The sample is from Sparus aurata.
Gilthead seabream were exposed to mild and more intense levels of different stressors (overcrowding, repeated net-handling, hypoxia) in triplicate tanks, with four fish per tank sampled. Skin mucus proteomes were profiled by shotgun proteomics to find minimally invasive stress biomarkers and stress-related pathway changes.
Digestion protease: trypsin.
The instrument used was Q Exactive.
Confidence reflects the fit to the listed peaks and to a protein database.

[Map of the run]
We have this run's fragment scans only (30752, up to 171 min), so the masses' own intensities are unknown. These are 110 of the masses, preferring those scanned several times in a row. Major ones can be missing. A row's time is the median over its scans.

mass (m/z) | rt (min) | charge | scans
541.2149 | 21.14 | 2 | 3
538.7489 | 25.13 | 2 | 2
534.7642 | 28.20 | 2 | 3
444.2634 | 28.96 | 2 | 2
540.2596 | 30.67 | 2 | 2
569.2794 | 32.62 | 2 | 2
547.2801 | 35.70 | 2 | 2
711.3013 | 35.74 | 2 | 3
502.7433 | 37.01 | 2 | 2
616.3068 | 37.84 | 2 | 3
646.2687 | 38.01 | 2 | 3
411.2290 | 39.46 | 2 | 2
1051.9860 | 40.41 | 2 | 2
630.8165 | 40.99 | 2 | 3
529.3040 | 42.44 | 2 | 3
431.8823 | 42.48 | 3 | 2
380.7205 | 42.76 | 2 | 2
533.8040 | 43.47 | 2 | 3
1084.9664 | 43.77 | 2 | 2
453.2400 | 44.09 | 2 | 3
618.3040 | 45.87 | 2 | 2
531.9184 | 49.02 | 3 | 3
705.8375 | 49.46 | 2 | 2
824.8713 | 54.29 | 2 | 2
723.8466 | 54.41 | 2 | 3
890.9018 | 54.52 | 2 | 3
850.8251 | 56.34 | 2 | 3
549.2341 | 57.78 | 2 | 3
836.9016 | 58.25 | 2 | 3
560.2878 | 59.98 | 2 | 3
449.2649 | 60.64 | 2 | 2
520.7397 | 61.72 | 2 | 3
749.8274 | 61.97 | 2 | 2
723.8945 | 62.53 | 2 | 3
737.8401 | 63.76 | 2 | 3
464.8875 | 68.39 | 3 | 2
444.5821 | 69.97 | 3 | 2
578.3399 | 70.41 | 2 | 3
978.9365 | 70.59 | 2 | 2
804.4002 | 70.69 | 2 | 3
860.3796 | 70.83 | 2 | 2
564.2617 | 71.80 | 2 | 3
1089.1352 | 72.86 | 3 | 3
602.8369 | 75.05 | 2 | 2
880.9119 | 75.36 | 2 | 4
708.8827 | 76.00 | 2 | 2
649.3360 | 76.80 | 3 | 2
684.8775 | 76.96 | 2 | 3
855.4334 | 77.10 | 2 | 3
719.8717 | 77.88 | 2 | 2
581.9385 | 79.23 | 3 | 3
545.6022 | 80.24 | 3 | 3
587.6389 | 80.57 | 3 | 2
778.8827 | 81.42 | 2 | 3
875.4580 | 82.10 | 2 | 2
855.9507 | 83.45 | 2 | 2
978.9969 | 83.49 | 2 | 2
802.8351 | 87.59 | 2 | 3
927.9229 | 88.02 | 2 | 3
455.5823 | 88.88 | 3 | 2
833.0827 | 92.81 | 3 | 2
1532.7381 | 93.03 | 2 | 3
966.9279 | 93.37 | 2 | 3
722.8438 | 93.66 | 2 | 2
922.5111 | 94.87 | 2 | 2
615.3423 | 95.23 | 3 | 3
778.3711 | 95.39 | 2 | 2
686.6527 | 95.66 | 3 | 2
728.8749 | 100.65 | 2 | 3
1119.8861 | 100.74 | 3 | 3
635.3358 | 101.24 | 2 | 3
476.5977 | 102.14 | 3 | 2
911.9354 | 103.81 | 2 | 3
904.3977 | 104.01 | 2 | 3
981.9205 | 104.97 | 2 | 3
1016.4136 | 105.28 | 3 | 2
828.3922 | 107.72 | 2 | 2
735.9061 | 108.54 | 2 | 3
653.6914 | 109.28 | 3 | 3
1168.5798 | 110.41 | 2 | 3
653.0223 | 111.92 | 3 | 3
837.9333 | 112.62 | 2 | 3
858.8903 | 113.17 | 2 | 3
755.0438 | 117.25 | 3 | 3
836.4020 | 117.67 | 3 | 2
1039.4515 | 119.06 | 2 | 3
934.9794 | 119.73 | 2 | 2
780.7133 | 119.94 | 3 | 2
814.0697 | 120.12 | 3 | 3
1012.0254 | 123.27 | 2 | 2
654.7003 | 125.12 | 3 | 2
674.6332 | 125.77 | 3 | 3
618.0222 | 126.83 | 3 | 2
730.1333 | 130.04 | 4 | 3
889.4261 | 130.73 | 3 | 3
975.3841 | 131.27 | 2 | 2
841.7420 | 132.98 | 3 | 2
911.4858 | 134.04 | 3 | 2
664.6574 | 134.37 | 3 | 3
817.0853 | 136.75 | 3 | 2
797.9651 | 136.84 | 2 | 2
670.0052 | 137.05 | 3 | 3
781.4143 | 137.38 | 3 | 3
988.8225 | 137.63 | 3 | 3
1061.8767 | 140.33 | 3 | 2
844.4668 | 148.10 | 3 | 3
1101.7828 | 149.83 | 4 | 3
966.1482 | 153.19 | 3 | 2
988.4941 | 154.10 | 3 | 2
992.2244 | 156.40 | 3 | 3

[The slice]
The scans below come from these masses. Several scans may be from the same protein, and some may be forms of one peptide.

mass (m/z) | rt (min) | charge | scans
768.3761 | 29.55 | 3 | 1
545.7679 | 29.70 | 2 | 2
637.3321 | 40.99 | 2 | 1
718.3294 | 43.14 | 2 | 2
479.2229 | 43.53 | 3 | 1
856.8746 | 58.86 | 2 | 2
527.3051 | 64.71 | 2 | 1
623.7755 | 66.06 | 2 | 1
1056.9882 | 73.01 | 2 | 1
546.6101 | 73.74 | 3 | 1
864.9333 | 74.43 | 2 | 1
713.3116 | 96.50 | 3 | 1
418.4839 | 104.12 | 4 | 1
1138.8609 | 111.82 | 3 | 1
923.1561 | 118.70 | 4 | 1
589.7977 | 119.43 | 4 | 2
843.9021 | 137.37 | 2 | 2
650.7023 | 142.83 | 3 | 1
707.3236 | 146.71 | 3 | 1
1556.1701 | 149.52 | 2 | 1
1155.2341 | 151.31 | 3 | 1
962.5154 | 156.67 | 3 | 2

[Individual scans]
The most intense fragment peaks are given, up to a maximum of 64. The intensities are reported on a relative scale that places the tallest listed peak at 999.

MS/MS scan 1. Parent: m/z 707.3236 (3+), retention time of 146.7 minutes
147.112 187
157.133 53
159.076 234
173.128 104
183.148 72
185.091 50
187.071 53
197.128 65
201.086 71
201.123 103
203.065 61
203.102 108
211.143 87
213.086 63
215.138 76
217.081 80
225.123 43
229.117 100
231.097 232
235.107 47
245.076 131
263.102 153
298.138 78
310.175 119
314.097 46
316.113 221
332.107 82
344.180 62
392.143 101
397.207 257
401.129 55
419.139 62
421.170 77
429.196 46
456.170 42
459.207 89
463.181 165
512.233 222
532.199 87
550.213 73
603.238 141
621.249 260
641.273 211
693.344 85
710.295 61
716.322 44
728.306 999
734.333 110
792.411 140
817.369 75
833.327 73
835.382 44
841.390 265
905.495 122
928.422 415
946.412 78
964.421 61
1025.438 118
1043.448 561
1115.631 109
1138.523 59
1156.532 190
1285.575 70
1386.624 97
Labelled peaks: 147.112 -> y1, 310.175 -> y2, 397.207 -> y3, 512.233 -> y4, 641.273 -> y5, 728.306 -> y6, 841.390 -> y7, 928.422 -> y8, 1043.448 -> y9, 1156.532 -> y10, 1285.575 -> y11, 1386.624 -> y12, 159.076 -> b2, 421.170 -> b4, 550.213 -> b5, 621.249 -> b6, 734.333 -> b7, 835.382 -> b8, 964.421 -> b9, 710.295 -> y6-H2O, 1025.438 -> y9-H2O, 1138.523 -> y10-H2O, 532.199 -> b5-H2O, 603.238 -> b6-H2O, 716.322 -> b7-H2O, 817.369 -> b8-H2O, 946.412 -> b9-H2O, 173.128 -> internal-SL-CO, 197.128 -> internal-IT-H2O, 201.086 -> internal-EA, 201.123 -> internal-SL, 203.065 -> internal-DS, 203.102 -> internal-TE-CO, 213.086 -> internal-TE-H2O, 215.138 -> internal-IT, 217.081 -> internal-SE, 229.117 -> internal-LD, 231.097 -> internal-TE, 235.107 -> internal-FD-CO, 245.076 -> internal-DE, 263.102 -> internal-FD, 314.097 -> internal-SED-H2O, 316.113 -> internal-DEA, 332.107 -> internal-SED, 344.180 -> internal-ITE, 392.143 -> internal-FDE, 419.139 -> internal-SEDS, 429.196 -> internal-DEAI, 459.207 -> internal-TELD, 463.181 -> internal-AFDE
First choice: SAFDEAITELDSLSEDSYK
Posterior probability: 0.99

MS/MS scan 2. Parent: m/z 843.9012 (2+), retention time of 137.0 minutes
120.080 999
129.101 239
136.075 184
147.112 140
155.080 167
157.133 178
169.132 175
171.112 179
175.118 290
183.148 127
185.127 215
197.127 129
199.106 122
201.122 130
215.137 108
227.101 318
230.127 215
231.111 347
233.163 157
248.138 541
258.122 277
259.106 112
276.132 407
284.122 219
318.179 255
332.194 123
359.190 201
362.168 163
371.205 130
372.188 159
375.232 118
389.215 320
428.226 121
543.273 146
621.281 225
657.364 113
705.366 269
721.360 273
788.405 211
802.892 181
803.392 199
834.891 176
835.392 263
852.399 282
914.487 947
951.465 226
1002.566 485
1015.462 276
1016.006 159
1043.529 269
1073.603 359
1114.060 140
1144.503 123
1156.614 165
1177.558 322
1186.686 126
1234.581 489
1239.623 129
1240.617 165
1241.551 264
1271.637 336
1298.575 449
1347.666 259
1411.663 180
Labelled peaks: 175.118 -> y1, 375.232 -> y3, 721.360 -> y7, 852.399 -> y8, 1015.462 -> y9, 1144.503 -> y10, 1241.551 -> y11, 621.281 -> y11++, 1298.575 -> y12, 1411.663 -> y13, 276.132 -> b2, 389.215 -> b3, 835.392 -> b7, 657.364 -> y7-CH4SO, 788.405 -> y8-CH4SO, 951.465 -> y9-CH4SO, 1177.558 -> y11-CH4SO, 1234.581 -> y12-CH4SO, 1347.666 -> y13-CH4SO, 258.122 -> b2-H2O, 259.106 -> b2-NH3, 371.205 -> b3-H2O, 372.188 -> b3-NH3, 428.226 -> b4-H2O, 248.138 -> a2, 834.891 -> p-H2O++, 284.122 -> internal-GPE, 120.080 -> immonium F, 136.075 -> immonium Y
First choice: QFLGPEYMGAM[+15.9949]ASLR
Posterior probability: 0.50
Competing matches: QFLGPEYM[+15.9949]GAMASLR 0.50
Probably co-isolated: AVFVDLEPSVIDEVR/2 at m/z 844.45, with 171.112 -> b2, 318.179 -> b3, 914.487 -> y8, 1043.529 -> y9, 1156.614 -> y10, 1271.637 -> y11

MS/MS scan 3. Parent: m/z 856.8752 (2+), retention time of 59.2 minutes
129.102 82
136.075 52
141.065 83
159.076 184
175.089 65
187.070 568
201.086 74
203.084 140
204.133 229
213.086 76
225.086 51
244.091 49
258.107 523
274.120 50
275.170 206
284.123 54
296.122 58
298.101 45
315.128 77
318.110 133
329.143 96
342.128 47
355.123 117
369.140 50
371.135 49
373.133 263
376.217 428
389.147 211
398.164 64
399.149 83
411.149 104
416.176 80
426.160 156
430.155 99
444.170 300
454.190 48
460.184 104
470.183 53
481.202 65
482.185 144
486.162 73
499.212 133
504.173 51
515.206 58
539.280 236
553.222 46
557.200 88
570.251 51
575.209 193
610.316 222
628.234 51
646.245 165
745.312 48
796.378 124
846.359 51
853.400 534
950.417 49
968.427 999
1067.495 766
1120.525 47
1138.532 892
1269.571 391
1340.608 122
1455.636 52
Labelled peaks: 204.133 -> y2, 275.170 -> y3, 376.217 -> y4, 539.280 -> y5, 610.316 -> y6, 796.378 -> y8, 853.400 -> y9, 968.427 -> y10, 1067.495 -> y11, 1138.532 -> y12, 1269.571 -> y13, 1340.608 -> y14, 1455.636 -> y15, 187.070 -> b2, 258.107 -> b3, 373.133 -> b4, 444.170 -> b5, 575.209 -> b6, 646.245 -> b7, 745.312 -> b8, 129.102 -> y1-H2O, 950.417 -> y10-H2O, 1120.525 -> y12-H2O, 355.123 -> b4-H2O, 426.160 -> b5-H2O, 557.200 -> b6-H2O, 628.234 -> b7-H2O, 159.076 -> a2, 416.176 -> a5, 175.089 -> internal-AM-CO, 201.086 -> internal-EA, 203.084 -> internal-AM, 244.091 -> internal-GGE, 274.120 -> internal-AMA, 315.128 -> internal-GGEA, 318.110 -> internal-DAM, 329.143 -> internal-VDGG, 389.147 -> internal-ADAM, 136.075 -> immonium Y
First choice: GEADAMAVDGGEAYTAGK
Posterior probability: 0.99

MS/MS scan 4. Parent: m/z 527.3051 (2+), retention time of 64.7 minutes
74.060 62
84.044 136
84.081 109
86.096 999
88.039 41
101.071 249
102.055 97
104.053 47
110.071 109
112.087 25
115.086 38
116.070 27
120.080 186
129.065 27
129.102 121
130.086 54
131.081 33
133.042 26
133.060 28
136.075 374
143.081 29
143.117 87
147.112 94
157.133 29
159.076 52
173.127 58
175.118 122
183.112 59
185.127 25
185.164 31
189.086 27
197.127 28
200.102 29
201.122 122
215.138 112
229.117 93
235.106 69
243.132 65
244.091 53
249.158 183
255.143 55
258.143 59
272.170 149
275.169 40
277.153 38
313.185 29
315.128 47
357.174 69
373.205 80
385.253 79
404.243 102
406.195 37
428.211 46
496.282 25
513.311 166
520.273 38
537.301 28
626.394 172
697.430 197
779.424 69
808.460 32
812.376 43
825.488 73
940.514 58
Labelled peaks: 175.118 -> y1, 272.170 -> y2, 385.253 -> y3, 513.311 -> y4, 626.394 -> y5, 697.430 -> y6, 825.488 -> y7, 940.514 -> y8, 229.117 -> b2, 357.174 -> b3, 428.211 -> b4, 255.143 -> y2-NH3, 496.282 -> y4-NH3, 808.460 -> y7-NH3, 201.122 -> a2, 157.133 -> internal-AI-CO, 185.127 -> internal-AI, 200.102 -> internal-QA, 244.091 -> internal-DQ, 313.185 -> internal-QAI, 315.128 -> internal-DQA, 84.044 -> immonium Q-NH3, 86.096 -> immonium L/I, 88.039 -> immonium D, 101.071 -> immonium Q, 112.087 -> immonium R-NH3
First choice: LDQAIQLPR
Posterior probability: 0.99

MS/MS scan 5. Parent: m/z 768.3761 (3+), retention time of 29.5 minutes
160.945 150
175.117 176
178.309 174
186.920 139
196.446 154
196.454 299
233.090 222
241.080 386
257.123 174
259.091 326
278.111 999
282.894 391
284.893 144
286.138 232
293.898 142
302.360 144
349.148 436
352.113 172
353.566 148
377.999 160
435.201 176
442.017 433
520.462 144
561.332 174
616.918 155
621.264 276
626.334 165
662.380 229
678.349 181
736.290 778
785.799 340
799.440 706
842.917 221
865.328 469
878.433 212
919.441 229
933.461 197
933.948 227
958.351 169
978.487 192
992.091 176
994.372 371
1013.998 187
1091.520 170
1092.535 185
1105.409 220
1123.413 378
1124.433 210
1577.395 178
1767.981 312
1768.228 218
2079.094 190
Labelled peaks: 175.117 -> y1, 561.332 -> y5, 662.380 -> y6, 799.440 -> y7, 678.349 -> y12++, 842.917 -> y15++, 878.433 -> y16++, 278.111 -> b2, 349.148 -> b3, 933.461 -> y17-H2O++, 933.948 -> y17-NH3++, 257.123 -> internal-NAA
First choice: YNAAQANSQSQQNVHTTTLAR
Posterior probability: 0.90

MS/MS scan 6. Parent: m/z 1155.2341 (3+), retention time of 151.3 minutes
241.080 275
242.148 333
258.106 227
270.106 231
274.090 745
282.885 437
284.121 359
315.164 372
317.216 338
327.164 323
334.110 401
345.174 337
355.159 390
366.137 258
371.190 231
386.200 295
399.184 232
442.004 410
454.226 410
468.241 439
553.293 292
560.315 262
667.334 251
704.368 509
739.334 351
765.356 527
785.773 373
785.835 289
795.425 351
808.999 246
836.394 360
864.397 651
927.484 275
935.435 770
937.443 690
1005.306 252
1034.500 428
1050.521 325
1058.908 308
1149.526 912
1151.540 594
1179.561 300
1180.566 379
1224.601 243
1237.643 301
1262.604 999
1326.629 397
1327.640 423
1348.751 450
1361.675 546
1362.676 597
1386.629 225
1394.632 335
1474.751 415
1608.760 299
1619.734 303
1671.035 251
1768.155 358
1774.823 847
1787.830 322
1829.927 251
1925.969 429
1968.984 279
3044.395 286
Labelled peaks: 317.216 -> y3, 560.315 -> y5, 704.368 -> y7, 864.397 -> y8, 935.435 -> y9, 1034.500 -> y10, 1149.526 -> y11, 1262.604 -> y12, 1361.675 -> y13, 1474.751 -> y14, 270.106 -> b3, 454.226 -> b5, 553.293 -> b6, 667.334 -> b7, 927.484 -> b9, 242.148 -> internal-GAL, 258.106 -> internal-EGA, 284.121 -> internal-PEG, 355.159 -> internal-PEGA, 371.190 -> internal-EGAL, 468.241 -> internal-PEGAL, 1362.676 -> y13 M+1
First choice: GPDLAVNFLSENFSGSPEGALVLDVAC[+57.0215]GSGWVAK
Posterior probability: 0.90

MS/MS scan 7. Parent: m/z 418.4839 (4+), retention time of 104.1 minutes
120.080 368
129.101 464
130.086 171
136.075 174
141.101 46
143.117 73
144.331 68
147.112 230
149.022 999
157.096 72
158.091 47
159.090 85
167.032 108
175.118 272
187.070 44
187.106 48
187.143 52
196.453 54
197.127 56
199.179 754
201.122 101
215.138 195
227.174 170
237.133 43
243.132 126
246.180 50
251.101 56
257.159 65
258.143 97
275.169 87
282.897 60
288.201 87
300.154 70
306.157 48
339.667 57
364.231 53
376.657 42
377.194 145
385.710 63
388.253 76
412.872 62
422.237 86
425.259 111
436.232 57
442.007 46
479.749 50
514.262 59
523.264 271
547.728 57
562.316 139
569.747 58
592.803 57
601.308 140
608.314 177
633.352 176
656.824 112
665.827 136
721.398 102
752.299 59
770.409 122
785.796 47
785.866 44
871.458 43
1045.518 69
Labelled peaks: 175.118 -> y1, 288.201 -> y2, 425.259 -> y3, 562.316 -> y4, 633.352 -> y5, 770.409 -> y6, 385.710 -> y6++, 871.458 -> y7, 436.232 -> y7++, 479.749 -> y8++, 1045.518 -> y9, 523.264 -> y9++, 601.308 -> y11++, 665.827 -> y12++, 227.174 -> b2, 158.091 -> y1-NH3, 377.194 -> y6-NH3++, 514.262 -> y9-H2O++, 656.824 -> y12-H2O++, 199.179 -> a2, 300.154 -> internal-LEG
First choice: LLLEGVSSTHAHHLR as its M+1 isotope
Posterior probability: 0.99

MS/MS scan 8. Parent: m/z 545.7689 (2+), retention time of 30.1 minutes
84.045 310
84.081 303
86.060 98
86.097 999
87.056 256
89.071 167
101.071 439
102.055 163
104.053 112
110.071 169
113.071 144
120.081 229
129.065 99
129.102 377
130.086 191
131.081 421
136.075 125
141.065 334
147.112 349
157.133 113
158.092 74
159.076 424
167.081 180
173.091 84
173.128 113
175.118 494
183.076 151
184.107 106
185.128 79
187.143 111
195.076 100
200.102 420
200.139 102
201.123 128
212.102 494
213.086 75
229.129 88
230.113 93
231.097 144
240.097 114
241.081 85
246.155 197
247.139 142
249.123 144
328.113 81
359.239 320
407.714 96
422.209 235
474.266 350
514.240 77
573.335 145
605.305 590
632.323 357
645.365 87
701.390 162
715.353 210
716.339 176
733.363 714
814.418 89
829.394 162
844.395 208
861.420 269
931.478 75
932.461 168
Labelled peaks: 175.118 -> y1, 246.155 -> y2, 359.239 -> y3, 474.266 -> y4, 605.305 -> y5, 733.363 -> y6, 861.420 -> y7, 932.461 -> y8, 159.076 -> b2, 230.113 -> b3, 158.092 -> y1-NH3, 229.129 -> y2-NH3, 715.353 -> y6-H2O, 716.339 -> y6-NH3, 844.395 -> y7-NH3, 422.209 -> y7-H2O++, 141.065 -> b2-H2O, 212.102 -> b3-H2O, 131.081 -> a2, 157.133 -> internal-LA-CO, 173.091 -> internal-TA, 185.128 -> internal-LA, 200.102 -> internal-AQ, 84.045 -> immonium Q-NH3, 86.097 -> immonium L/I, 101.071 -> immonium Q, 104.053 -> immonium M
First choice: GTAQQMDLAR
Posterior probability: 0.99

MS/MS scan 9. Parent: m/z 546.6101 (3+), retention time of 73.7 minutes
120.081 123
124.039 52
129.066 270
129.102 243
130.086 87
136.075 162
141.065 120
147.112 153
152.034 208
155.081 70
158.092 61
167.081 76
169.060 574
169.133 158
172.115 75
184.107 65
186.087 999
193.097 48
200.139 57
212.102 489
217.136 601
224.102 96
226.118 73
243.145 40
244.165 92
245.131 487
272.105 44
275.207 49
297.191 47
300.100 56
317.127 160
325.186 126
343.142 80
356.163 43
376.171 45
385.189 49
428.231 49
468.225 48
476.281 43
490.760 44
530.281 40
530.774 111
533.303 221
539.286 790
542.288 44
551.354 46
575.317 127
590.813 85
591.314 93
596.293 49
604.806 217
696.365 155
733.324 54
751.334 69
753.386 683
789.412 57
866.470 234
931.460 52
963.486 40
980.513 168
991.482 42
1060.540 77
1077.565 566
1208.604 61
Labelled peaks: 147.112 -> y1, 275.207 -> y2, 476.281 -> y4, 533.303 -> y5, 696.365 -> y6, 753.386 -> y7, 866.470 -> y8, 980.513 -> y9, 490.760 -> y9++, 1077.565 -> y10, 539.286 -> y10++, 1208.604 -> y11, 604.806 -> y11++, 186.087 -> b2, 317.127 -> b3, 129.102 -> y1-H2O, 130.086 -> y1-NH3, 963.486 -> y9-NH3, 1060.540 -> y10-NH3, 530.281 -> y10-H2O++, 530.774 -> y10-NH3++, 596.293 -> y11-NH3++, 169.060 -> b2-NH3, 300.100 -> b3-NH3, 158.092 -> a2, 184.107 -> internal-PN-CO, 212.102 -> internal-PN, 217.136 -> internal-ML-CO, 243.145 -> internal-NK, 245.131 -> internal-ML, 325.186 -> internal-PNI, 343.142 -> internal-MPN, 376.171 -> internal-MLM, 136.075 -> immonium Y
First choice: GQMLMPNIGYGSNKK
Posterior probability: 0.99

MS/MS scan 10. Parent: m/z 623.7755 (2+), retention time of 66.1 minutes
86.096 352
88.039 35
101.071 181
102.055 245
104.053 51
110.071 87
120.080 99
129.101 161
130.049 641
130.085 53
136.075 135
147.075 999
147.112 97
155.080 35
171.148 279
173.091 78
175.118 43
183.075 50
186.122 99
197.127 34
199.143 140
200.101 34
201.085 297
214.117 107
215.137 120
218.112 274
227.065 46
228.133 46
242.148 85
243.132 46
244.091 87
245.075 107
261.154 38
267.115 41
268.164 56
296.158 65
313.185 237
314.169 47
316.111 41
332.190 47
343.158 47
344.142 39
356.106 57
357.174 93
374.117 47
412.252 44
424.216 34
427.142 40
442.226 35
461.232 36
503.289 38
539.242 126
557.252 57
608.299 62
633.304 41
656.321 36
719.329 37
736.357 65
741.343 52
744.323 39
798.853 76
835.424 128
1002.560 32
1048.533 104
Labelled peaks: 147.075 -> y1, 218.112 -> y2, 201.085 -> b2, 314.169 -> b3, 442.226 -> b4, 557.252 -> b5, 656.321 -> b6, 130.049 -> y1-NH3, 200.101 -> y2-H2O, 183.075 -> b2-H2O, 296.158 -> b3-H2O, 424.216 -> b4-H2O, 539.242 -> b5-H2O, 102.055 -> a1, 173.091 -> a2, 227.065 -> internal-ED-H2O, 242.148 -> internal-LQ, 244.091 -> internal-QD, 245.075 -> internal-ED, 313.185 -> internal-ALQ, 316.111 -> internal-DEA, 343.158 -> internal-QDV, 344.142 -> internal-DVE, 356.106 -> internal-EDE-H2O, 357.174 -> internal-LQD, 374.117 -> internal-EDE, 86.096 -> immonium L/I, 88.039 -> immonium D, 101.071 -> immonium Q
First choice: EALQDVEDEAQ
Posterior probability: 0.99

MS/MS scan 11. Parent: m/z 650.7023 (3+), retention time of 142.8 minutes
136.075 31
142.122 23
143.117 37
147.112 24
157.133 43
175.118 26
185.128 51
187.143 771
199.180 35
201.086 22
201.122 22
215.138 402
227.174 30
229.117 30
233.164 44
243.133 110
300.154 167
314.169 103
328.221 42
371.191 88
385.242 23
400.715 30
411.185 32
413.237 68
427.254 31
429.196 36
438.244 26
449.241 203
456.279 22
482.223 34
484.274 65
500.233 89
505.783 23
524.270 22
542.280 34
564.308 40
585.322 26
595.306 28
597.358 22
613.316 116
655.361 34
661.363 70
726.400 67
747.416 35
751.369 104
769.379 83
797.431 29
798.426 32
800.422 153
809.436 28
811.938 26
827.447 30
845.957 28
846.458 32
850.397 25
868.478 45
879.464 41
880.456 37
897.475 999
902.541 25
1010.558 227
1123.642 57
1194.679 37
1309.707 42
Labelled peaks: 147.112 -> y1, 800.422 -> y7, 400.715 -> y7++, 897.475 -> y8, 449.241 -> y8++, 1010.558 -> y9, 505.783 -> y9++, 1123.642 -> y10, 1194.679 -> y11, 1309.707 -> y12, 655.361 -> y12++, 747.416 -> y14++, 811.938 -> y15++, 868.478 -> y16++, 215.138 -> b2, 328.221 -> b3, 827.447 -> b8, 879.464 -> y8-H2O, 880.456 -> y8-NH3, 809.436 -> b8-H2O, 187.143 -> a2, 157.133 -> internal-AL-CO, 185.128 -> internal-AL, 199.180 -> internal-LL-CO, 201.086 -> internal-EA, 201.122 -> internal-LD-CO, 227.174 -> internal-LL, 229.117 -> internal-LD, 243.133 -> internal-LE, 300.154 -> internal-ALD, 314.169 -> internal-LEA, 371.191 -> internal-ALDA, 413.237 -> internal-LDAI, 427.254 -> internal-LLEA, 429.196 -> internal-EALD, 438.244 -> internal-PPSR
First choice: TLLEALDAILPPSRPTDK
Posterior probability: 0.90

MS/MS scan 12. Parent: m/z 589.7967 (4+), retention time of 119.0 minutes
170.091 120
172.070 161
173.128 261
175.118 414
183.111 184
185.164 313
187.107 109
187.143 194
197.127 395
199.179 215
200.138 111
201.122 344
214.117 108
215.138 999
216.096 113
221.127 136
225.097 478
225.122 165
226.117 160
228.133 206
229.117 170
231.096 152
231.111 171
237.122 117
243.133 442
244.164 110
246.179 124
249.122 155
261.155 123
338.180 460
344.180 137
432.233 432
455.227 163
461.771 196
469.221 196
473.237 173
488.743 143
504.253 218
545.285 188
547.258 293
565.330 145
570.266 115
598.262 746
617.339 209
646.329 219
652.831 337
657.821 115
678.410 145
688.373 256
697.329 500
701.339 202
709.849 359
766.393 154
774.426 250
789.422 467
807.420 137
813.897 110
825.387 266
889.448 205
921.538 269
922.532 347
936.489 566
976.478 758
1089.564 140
Labelled peaks: 175.118 -> y1, 432.233 -> y3, 547.258 -> y4, 646.329 -> y5, 774.426 -> y6, 889.448 -> y7, 976.478 -> y8, 488.743 -> y8++, 1089.564 -> y9, 545.285 -> y9++, 652.831 -> y12++, 709.849 -> y13++, 766.393 -> y14++, 225.097 -> b2, 338.180 -> b3, 469.221 -> b4, 598.262 -> b5, 697.329 -> b6, 825.387 -> b7, 701.339 -> y13-NH3++, 570.266 -> a5, 172.070 -> internal-NG, 173.128 -> internal-IS-CO, 183.111 -> internal-IS-H2O, 187.143 -> internal-TI-CO, 197.127 -> internal-TI-H2O, 200.138 -> internal-VQ-CO, 201.122 -> internal-IS, 215.138 -> internal-TI, 216.096 -> internal-GGT, 228.133 -> internal-VQ, 229.117 -> internal-EV, 473.237 -> internal-LMEV
First choice: SHLMEVQLNGGTISDKVDWAR
Posterior probability: 0.99

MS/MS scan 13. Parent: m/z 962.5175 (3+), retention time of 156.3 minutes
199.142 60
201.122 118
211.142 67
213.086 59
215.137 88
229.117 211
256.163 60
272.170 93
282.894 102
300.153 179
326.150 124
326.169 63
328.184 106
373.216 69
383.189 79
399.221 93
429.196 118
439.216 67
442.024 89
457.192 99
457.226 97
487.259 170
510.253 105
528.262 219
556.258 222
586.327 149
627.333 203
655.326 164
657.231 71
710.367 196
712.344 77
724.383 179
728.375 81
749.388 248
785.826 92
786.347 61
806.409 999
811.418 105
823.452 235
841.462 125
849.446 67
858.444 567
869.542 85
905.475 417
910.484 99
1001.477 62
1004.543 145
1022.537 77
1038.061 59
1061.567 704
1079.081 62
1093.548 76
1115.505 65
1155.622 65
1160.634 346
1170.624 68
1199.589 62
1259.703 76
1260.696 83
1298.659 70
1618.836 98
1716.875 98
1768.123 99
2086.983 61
Labelled peaks: 272.170 -> y2, 373.216 -> y3, 487.259 -> y4, 586.327 -> y5, 749.388 -> y6, 806.409 -> y7, 905.475 -> y8, 1004.543 -> y9, 1061.567 -> y10, 1160.634 -> y11, 1259.703 -> y12, 1618.836 -> y15, 858.444 -> y16++, 229.117 -> b2, 328.184 -> b3, 457.226 -> b4, 528.262 -> b5, 627.333 -> b6, 728.375 -> b7, 841.462 -> b8, 1170.624 -> b11, 849.446 -> y16-H2O++, 439.216 -> b4-H2O, 510.253 -> b5-H2O, 710.367 -> b7-H2O, 823.452 -> b8-H2O, 201.122 -> a2, 199.142 -> internal-VV, 215.137 -> internal-TI, 256.163 -> internal-VVG, 300.153 -> internal-VEA, 326.150 -> internal-PPM, 399.221 -> internal-VVEA, 457.192 -> internal-PPMM, 556.258 -> internal-PPMMV, 655.326 -> internal-PPMMVV, 1260.696 -> y12 M+1
First choice: EVVEAVTIVETPPMMVVGVVGYVNTPR
Posterior probability: 0.90

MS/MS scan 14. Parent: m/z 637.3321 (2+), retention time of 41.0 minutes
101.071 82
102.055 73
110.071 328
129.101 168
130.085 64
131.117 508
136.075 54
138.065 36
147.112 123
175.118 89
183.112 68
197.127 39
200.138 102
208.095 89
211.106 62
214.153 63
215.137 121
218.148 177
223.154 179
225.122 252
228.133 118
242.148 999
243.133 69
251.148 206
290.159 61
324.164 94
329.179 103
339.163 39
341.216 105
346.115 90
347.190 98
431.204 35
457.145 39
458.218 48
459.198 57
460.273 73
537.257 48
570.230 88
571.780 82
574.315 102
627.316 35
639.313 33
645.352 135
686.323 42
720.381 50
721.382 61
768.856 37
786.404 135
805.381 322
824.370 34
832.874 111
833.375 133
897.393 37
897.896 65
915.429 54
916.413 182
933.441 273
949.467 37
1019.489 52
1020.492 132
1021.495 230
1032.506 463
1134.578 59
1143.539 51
Labelled peaks: 147.112 -> y1, 218.148 -> y2, 347.190 -> y3, 460.273 -> y4, 574.315 -> y5, 645.352 -> y6, 805.381 -> y7, 933.441 -> y8, 1032.506 -> y9, 242.148 -> b2, 341.216 -> b3, 129.101 -> y1-H2O, 130.085 -> y1-NH3, 200.138 -> y2-H2O, 329.179 -> y3-H2O, 915.429 -> y8-H2O, 916.413 -> y8-NH3, 458.218 -> y8-H2O++, 1143.539 -> y10-NH3, 571.780 -> y10-H2O++, 225.122 -> b2-NH3, 214.153 -> a2, 215.137 -> internal-IE-CO, 228.133 -> internal-QV, 243.133 -> internal-IE, 346.115 -> internal-C[+57.0215]AN, 459.198 -> internal-VQC[+57.0215]A, 101.071 -> immonium Q, 102.055 -> immonium E
First choice: LQVQC[+57.0215]ANIEAK
Posterior probability: 0.99

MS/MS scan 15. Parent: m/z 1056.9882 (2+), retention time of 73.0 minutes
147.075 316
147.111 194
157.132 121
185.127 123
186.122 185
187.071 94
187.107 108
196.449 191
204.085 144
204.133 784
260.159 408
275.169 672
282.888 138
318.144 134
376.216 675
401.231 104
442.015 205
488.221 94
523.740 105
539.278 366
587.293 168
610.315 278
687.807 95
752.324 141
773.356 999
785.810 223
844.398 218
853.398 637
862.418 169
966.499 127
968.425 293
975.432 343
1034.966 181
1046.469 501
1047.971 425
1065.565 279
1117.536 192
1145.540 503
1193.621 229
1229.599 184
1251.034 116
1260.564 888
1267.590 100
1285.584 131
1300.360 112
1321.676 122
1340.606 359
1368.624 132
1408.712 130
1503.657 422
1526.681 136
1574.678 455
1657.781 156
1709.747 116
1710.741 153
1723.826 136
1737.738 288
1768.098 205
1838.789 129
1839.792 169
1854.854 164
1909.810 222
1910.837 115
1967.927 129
Compared with scan 3, the neutral mass is about 400.23 Da heavier. Shared peaks include scan 3's y2, y3, y4, y5, y6, y9, y10 and y14. Moved by the same mass: scan 3's b2 to 587.293 (b5 here), b4 to 773.356 (b7 here), b5 to 844.398 (b8 here), b6 to 975.432 (b9 here), b7 to 1046.469 (b10 here).
Labelled peaks: 147.111 -> y1, 204.133 -> y2, 275.169 -> y3, 376.216 -> y4, 539.278 -> y5, 610.315 -> y6, 853.398 -> y9, 968.425 -> y10, 1340.606 -> y14, 1526.681 -> y16, 401.231 -> b3, 587.293 -> b5, 773.356 -> b7, 844.398 -> b8, 975.432 -> b9, 1046.469 -> b10, 523.740 -> b10++, 1145.540 -> b11, 1260.564 -> b12, 687.807 -> b14++, 1503.657 -> b15, 752.324 -> b15++, 1574.678 -> b16, 1737.738 -> b17, 1838.789 -> b18, 1909.810 -> b19, 186.122 -> y2-H2O, 187.107 -> y2-NH3, 1117.536 -> a11, 1709.747 -> a17, 1047.971 -> p-H2O++, 187.071 -> internal-GE, 1710.741 -> a17 M+1, 1839.792 -> b18 M+1
First choice: IMRGEADAMAVDGGEAYTAGK
Posterior probability: 0.99

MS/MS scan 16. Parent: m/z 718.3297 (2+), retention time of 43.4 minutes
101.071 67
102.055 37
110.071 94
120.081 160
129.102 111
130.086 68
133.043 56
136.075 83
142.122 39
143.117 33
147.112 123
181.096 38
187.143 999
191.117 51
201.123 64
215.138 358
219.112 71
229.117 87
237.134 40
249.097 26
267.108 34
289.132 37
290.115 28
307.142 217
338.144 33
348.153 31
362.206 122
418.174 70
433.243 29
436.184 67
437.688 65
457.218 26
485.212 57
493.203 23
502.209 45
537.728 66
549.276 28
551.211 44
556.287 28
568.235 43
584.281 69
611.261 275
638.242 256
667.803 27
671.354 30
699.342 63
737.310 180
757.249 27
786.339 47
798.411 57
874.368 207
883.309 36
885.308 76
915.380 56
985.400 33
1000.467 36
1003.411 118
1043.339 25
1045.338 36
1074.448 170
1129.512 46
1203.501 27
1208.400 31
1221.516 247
Labelled peaks: 147.112 -> y1, 307.142 -> y2, 436.184 -> y3, 551.211 -> y4, 638.242 -> y5, 737.310 -> y6, 874.368 -> y7, 437.688 -> y7++, 1003.411 -> y8, 502.209 -> y8++, 1074.448 -> y9, 537.728 -> y9++, 1221.516 -> y10, 611.261 -> y10++, 667.803 -> y11++, 215.138 -> b2, 362.206 -> b3, 433.243 -> b4, 699.342 -> b6, 798.411 -> b7, 1000.467 -> b9, 1129.512 -> b10, 129.102 -> y1-H2O, 130.086 -> y1-NH3, 289.132 -> y2-H2O, 290.115 -> y2-NH3, 418.174 -> y3-H2O, 985.400 -> y8-H2O, 493.203 -> y8-H2O++, 1203.501 -> y10-H2O, 187.143 -> a2, 191.117 -> internal-FA-CO, 219.112 -> internal-FA, 237.134 -> internal-HV, 249.097 -> internal-EH-H2O, 267.108 -> internal-EH, 338.144 -> internal-AEH, 348.153 -> internal-FAE, 485.212 -> internal-FAEH, 102.055 -> immonium E, 110.071 -> immonium H, 120.081 -> immonium F, 133.043 -> immonium C(cam)
First choice: TIFAEHVSDEC[+57.0215]K
Posterior probability: 0.99

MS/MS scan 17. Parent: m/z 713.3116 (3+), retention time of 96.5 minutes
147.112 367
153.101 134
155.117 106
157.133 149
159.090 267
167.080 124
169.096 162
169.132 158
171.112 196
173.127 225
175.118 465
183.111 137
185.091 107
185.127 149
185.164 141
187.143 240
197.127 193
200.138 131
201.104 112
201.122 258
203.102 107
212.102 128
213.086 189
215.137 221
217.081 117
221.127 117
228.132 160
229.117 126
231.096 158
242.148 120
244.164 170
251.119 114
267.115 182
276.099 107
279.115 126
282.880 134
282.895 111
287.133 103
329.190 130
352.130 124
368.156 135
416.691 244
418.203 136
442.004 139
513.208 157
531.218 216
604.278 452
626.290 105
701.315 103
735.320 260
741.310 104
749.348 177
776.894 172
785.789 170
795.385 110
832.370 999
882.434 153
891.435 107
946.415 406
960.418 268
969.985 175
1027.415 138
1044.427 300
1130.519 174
Labelled peaks: 175.118 -> y1, 418.203 -> y3, 604.278 -> y4, 735.320 -> y5, 832.370 -> y6, 416.691 -> y6++, 946.415 -> y7, 231.096 -> b2, 368.156 -> b3, 531.218 -> b4, 1044.427 -> b9, 287.133 -> y2-NH3, 213.086 -> b2-H2O, 513.208 -> b4-H2O, 626.290 -> b5-H2O, 741.310 -> b6-H2O, 1027.415 -> b9-NH3, 203.102 -> a2, 201.122 -> internal-ID-CO, 212.102 -> internal-NP, 229.117 -> internal-ID, 159.090 -> immonium W
First choice: ETHYIDNNGFNPMWNER as its M+1 isotope
Posterior probability: 0.95

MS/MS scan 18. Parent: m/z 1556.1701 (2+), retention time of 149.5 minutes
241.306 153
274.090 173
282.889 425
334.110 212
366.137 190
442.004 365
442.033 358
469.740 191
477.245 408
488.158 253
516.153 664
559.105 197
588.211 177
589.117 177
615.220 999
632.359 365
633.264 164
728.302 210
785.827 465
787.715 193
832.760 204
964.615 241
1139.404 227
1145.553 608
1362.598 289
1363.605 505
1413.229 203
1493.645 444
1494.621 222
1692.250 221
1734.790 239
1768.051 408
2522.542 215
Labelled peaks: 477.245 -> y4, 1145.553 -> y11, 1362.598 -> y13, 1493.645 -> y14, 1734.790 -> y17, 516.153 -> b4, 615.220 -> b5, 728.302 -> b6, 488.158 -> a4
First choice: C[+39.9949]DAWVINSMTESGAIMGC[+57.0215]PNAATVDGC[+57.0215]LK
Posterior probability: 0.35

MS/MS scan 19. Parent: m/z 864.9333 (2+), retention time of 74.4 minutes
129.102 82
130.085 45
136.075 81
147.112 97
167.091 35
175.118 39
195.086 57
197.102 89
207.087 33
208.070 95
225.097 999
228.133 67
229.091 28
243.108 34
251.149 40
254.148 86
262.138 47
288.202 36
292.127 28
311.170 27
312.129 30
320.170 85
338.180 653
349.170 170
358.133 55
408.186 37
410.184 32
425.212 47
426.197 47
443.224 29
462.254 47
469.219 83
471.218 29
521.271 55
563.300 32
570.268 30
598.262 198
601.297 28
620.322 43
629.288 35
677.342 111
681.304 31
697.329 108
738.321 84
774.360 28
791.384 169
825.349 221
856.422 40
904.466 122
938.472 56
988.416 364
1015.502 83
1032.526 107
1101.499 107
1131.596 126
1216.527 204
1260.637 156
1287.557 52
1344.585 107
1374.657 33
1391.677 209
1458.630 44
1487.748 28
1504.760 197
Relative to scan 12, this peptide measures about 627.31 Da lighter. Recurring here: that scan's b2, b3, b4, b5 and b6. Moved by the same mass: that scan's y7 to 262.138 (y2 here), y8 to 349.170 (y3 here), y9 to 462.254 (y4 here).
Labelled peaks: 147.112 -> y1, 262.138 -> y2, 349.170 -> y3, 462.254 -> y4, 563.300 -> y5, 620.322 -> y6, 677.342 -> y7, 791.384 -> y8, 904.466 -> y9, 1032.526 -> y10, 1131.596 -> y11, 1260.637 -> y12, 1391.677 -> y13, 1504.760 -> y14, 225.097 -> b2, 338.180 -> b3, 469.219 -> b4, 598.262 -> b5, 697.329 -> b6, 938.472 -> b8, 129.102 -> y1-H2O, 130.085 -> y1-NH3, 774.360 -> y8-NH3, 1015.502 -> y10-NH3, 1374.657 -> y13-NH3, 207.087 -> b2-H2O, 320.170 -> b3-H2O, 197.102 -> a2, 570.268 -> a5, 856.422 -> p-NH3++, 228.133 -> internal-VQ, 229.091 -> internal-NGG, 251.149 -> internal-HL
First choice: SHLMEVQLNGGTISDK
Posterior probability: 0.99
Probably co-isolated: ASLNGADIYSGC[+57.0215]C[+57.0215]TLK/2 at m/z 865.40, with 443.224 -> b5, 521.271 -> y4, 629.288 -> b7, 681.304 -> y5, 738.321 -> y6, 825.349 -> y7, 988.416 -> y8, 1101.499 -> y9, 1216.527 -> y10, 1287.557 -> y11, 1344.585 -> y12, 1458.630 -> y13

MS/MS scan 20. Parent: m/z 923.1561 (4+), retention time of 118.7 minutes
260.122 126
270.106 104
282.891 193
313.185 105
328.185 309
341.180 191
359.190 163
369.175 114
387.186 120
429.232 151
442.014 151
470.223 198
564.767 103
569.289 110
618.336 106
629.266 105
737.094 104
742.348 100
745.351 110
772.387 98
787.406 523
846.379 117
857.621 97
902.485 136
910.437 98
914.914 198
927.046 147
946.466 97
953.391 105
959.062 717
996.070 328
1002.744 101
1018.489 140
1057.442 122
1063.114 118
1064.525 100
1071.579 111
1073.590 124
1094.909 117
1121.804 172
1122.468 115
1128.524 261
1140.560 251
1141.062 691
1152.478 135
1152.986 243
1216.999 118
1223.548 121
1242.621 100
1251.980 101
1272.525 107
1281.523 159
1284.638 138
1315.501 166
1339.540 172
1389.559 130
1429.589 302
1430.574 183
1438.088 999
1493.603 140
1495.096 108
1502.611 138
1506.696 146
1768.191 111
Labelled peaks: 946.466 -> y8, 745.351 -> y12++, 846.379 -> y14++, 914.914 -> y15++, 1152.478 -> y18++, 1216.999 -> y19++, 1281.523 -> y20++, 1389.559 -> y22++, 1438.088 -> y23++, 959.062 -> y23+++, 1502.611 -> y24++, 328.185 -> b3, 429.232 -> b4, 1128.524 -> b11, 1272.525 -> y20-H2O++, 1493.603 -> y24-H2O++, 569.289 -> b6-H2O, 260.122 -> internal-TGT, 359.190 -> internal-VTGT, 387.186 -> internal-GTVE, 1152.986 -> y18++ M+1
First choice: DIVTGTVEPTDEEC[+57.0215]EWHSDREEEEELAEEVK
Posterior probability: 0.90
Probably co-isolated: AYHEQLSVAEITNSC[+57.0215]FEPANQMVK/3 at m/z 922.76, with 629.266 -> b5, 742.348 -> b6, 787.406 -> y7, 1223.548 -> y10

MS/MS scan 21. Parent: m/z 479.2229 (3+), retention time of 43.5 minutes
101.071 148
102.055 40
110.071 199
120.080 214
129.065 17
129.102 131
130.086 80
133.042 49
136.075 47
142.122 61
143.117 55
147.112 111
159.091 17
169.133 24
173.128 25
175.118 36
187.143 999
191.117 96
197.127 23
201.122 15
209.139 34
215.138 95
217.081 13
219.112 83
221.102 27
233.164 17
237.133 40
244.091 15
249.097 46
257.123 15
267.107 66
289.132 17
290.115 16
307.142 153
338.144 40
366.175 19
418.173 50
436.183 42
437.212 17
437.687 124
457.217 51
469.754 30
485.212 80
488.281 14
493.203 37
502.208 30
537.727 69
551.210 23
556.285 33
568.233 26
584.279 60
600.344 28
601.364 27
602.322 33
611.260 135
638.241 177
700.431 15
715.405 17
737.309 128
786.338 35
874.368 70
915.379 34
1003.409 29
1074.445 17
Same neutral mass as scan 16, in a different charge state and at about the same time. Shared peaks include that scan's y6, y7, y7++, y8, y8++, y9, y9++ and y10++.
Labelled peaks: 147.112 -> y1, 307.142 -> y2, 436.183 -> y3, 551.210 -> y4, 638.241 -> y5, 737.309 -> y6, 874.368 -> y7, 437.687 -> y7++, 1003.409 -> y8, 502.208 -> y8++, 1074.445 -> y9, 537.727 -> y9++, 611.260 -> y10++, 215.138 -> b2, 129.102 -> y1-H2O, 130.086 -> y1-NH3, 289.132 -> y2-H2O, 290.115 -> y2-NH3, 418.173 -> y3-H2O, 493.203 -> y8-H2O++, 197.127 -> b2-H2O, 187.143 -> a2, 191.117 -> internal-FA-CO, 209.139 -> internal-HV-CO, 219.112 -> internal-FA, 237.133 -> internal-HV, 249.097 -> internal-EH-H2O, 267.107 -> internal-EH, 338.144 -> internal-AEH, 366.175 -> internal-EHV, 437.212 -> internal-AEHV, 485.212 -> internal-FAEH, 102.055 -> immonium E, 110.071 -> immonium H, 120.080 -> immonium F, 133.042 -> immonium C(cam)
First choice: TIFAEHVSDEC[+57.0215]K
Posterior probability: 0.99

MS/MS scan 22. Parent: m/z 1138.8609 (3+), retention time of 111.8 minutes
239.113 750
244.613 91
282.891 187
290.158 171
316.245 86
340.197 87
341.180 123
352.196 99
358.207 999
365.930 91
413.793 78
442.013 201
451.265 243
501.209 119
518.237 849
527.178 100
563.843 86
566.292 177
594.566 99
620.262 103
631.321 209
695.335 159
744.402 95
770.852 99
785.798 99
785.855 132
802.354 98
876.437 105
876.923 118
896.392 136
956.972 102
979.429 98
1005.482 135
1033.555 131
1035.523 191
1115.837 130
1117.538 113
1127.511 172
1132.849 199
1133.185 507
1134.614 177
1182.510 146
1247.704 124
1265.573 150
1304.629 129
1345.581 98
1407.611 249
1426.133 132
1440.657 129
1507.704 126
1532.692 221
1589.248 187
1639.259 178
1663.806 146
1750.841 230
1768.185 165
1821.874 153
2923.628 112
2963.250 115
Labelled peaks: 358.207 -> y3, 518.237 -> y4, 631.321 -> y5, 744.402 -> y6, 1035.523 -> y8, 1265.573 -> y10, 1507.704 -> y12, 1663.806 -> y14, 1750.841 -> y15, 1821.874 -> y16, 1639.259 -> y30++, 239.113 -> b2, 352.196 -> b3, 451.265 -> b4, 566.292 -> b5, 695.335 -> b6, 1182.510 -> b11, 620.262 -> b12++, 1407.611 -> b14, 340.197 -> y3-H2O, 341.180 -> y3-NH3, 501.209 -> y4-NH3, 1440.657 -> b27-NH3++, 1132.849 -> p-H2O+++, 1133.185 -> p-NH3+++
First choice: HTIVDENSNGN[+0.9840]GPAWASGVNKDDYQLIC[+57.0215]PNK
Posterior probability: 0.65
Competing matches: HTIVDENSN[+0.9840]GNGPAWASGVNKDDYQLIC[+57.0215]PNK 0.30

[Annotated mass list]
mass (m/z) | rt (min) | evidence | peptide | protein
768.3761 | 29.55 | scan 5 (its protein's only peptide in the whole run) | YNAAQANSQSQQNVHTTTLAR | WDR7 (rests on one peptide)
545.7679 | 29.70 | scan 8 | GTAQQMDLAR | Far upstream element-binding protein 3-like (A0A671TP45)
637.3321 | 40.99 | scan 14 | LQVQC[+57.0215]ANIEAK | nap1l4a
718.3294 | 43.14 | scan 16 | TIFAEHVSDEC[+57.0215]K | RPL3
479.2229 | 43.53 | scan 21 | TIFAEHVSDEC[+57.0215]K | RPL3
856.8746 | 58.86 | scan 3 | GEADAMAVDGGEAYTAGK | Serotransferrin (F2YLA1)
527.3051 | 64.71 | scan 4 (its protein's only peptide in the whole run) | LDQAIQLPR | Uncharacterized protein (A0A671TMP3) (rests on one peptide)
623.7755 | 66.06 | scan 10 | EALQDVEDEAQ | YWHAE
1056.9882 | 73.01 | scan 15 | IMRGEADAMAVDGGEAYTAGK | Serotransferrin (F2YLA1)
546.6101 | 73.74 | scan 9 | GQMLMPNIGYGSNKK | rpl32
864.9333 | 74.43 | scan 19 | SHLMEVQLNGGTISDK | RPL3
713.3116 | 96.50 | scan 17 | ETHYIDNNGFNPMWNER as its M+1 isotope | PLCD1
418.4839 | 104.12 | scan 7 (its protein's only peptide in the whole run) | LLLEGVSSTHAHHLR as its M+1 isotope | SH3GLB1 (rests on one peptide)
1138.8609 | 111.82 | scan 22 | HTIVDENSNGN[+0.9840]GPAWASGVNKDDYQLIC[+57.0215]PNK (site uncertain) | Serotransferrin (F2YLA1)
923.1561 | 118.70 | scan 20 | DIVTGTVEPTDEEC[+57.0215]EWHSDREEEEELAEEVK | nap1l4a
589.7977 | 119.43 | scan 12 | SHLMEVQLNGGTISDKVDWAR | RPL3
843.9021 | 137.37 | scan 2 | QFLGPEYMGAM[+15.9949]ASLR (site uncertain) | Serotransferrin (F2YLA1)
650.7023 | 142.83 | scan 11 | TLLEALDAILPPSRPTDK | Elongation factor 1-alpha (A0A671YTW0)
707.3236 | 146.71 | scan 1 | SAFDEAITELDSLSEDSYK | YWHAE
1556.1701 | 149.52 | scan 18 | C[+39.9949]DAWVINSMTESGAIMGC[+57.0215]PNAATVDGC[+57.0215]LK (only a guess) | Serotransferrin (F2YLA1), if the peptide is right
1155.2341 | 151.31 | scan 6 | GPDLAVNFLSENFSGSPEGALVLDVAC[+57.0215]GSGWVAK | Methyltransferase-like protein 27 (A0A671UQD7)
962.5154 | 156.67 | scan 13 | EVVEAVTIVETPPMMVVGVVGYVNTPR | RPL3

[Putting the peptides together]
- Scans 1 and 10: 2 peptides of 14-3-3 protein epsilon (YWHAE, A0A671U3Q7). These scans cover residues 197-215 and 245-255 of its 255 residues.
- Scans 2, 3, 15 and 22: 4 peptides of Serotransferrin (Tf, F2YLA1). These scans cover residues 383-403, 543-573 and 655-669 of its 691 residues. Scan 18 may belong here too.
- Scans 12, 13, 16, 19 and 21: 4 peptides of Large ribosomal subunit protein uL3 (RPL3, A0A671X145). These scans cover residues 83-109, 116-127 and 190-210 of its 415 residues.
- Scans 14 and 20: 2 peptides of Nucleosome assembly protein 1-like 4a (nap1l4a, A0A671XFZ9). These scans cover residues 46-56 and 81-111 of its 360 residues.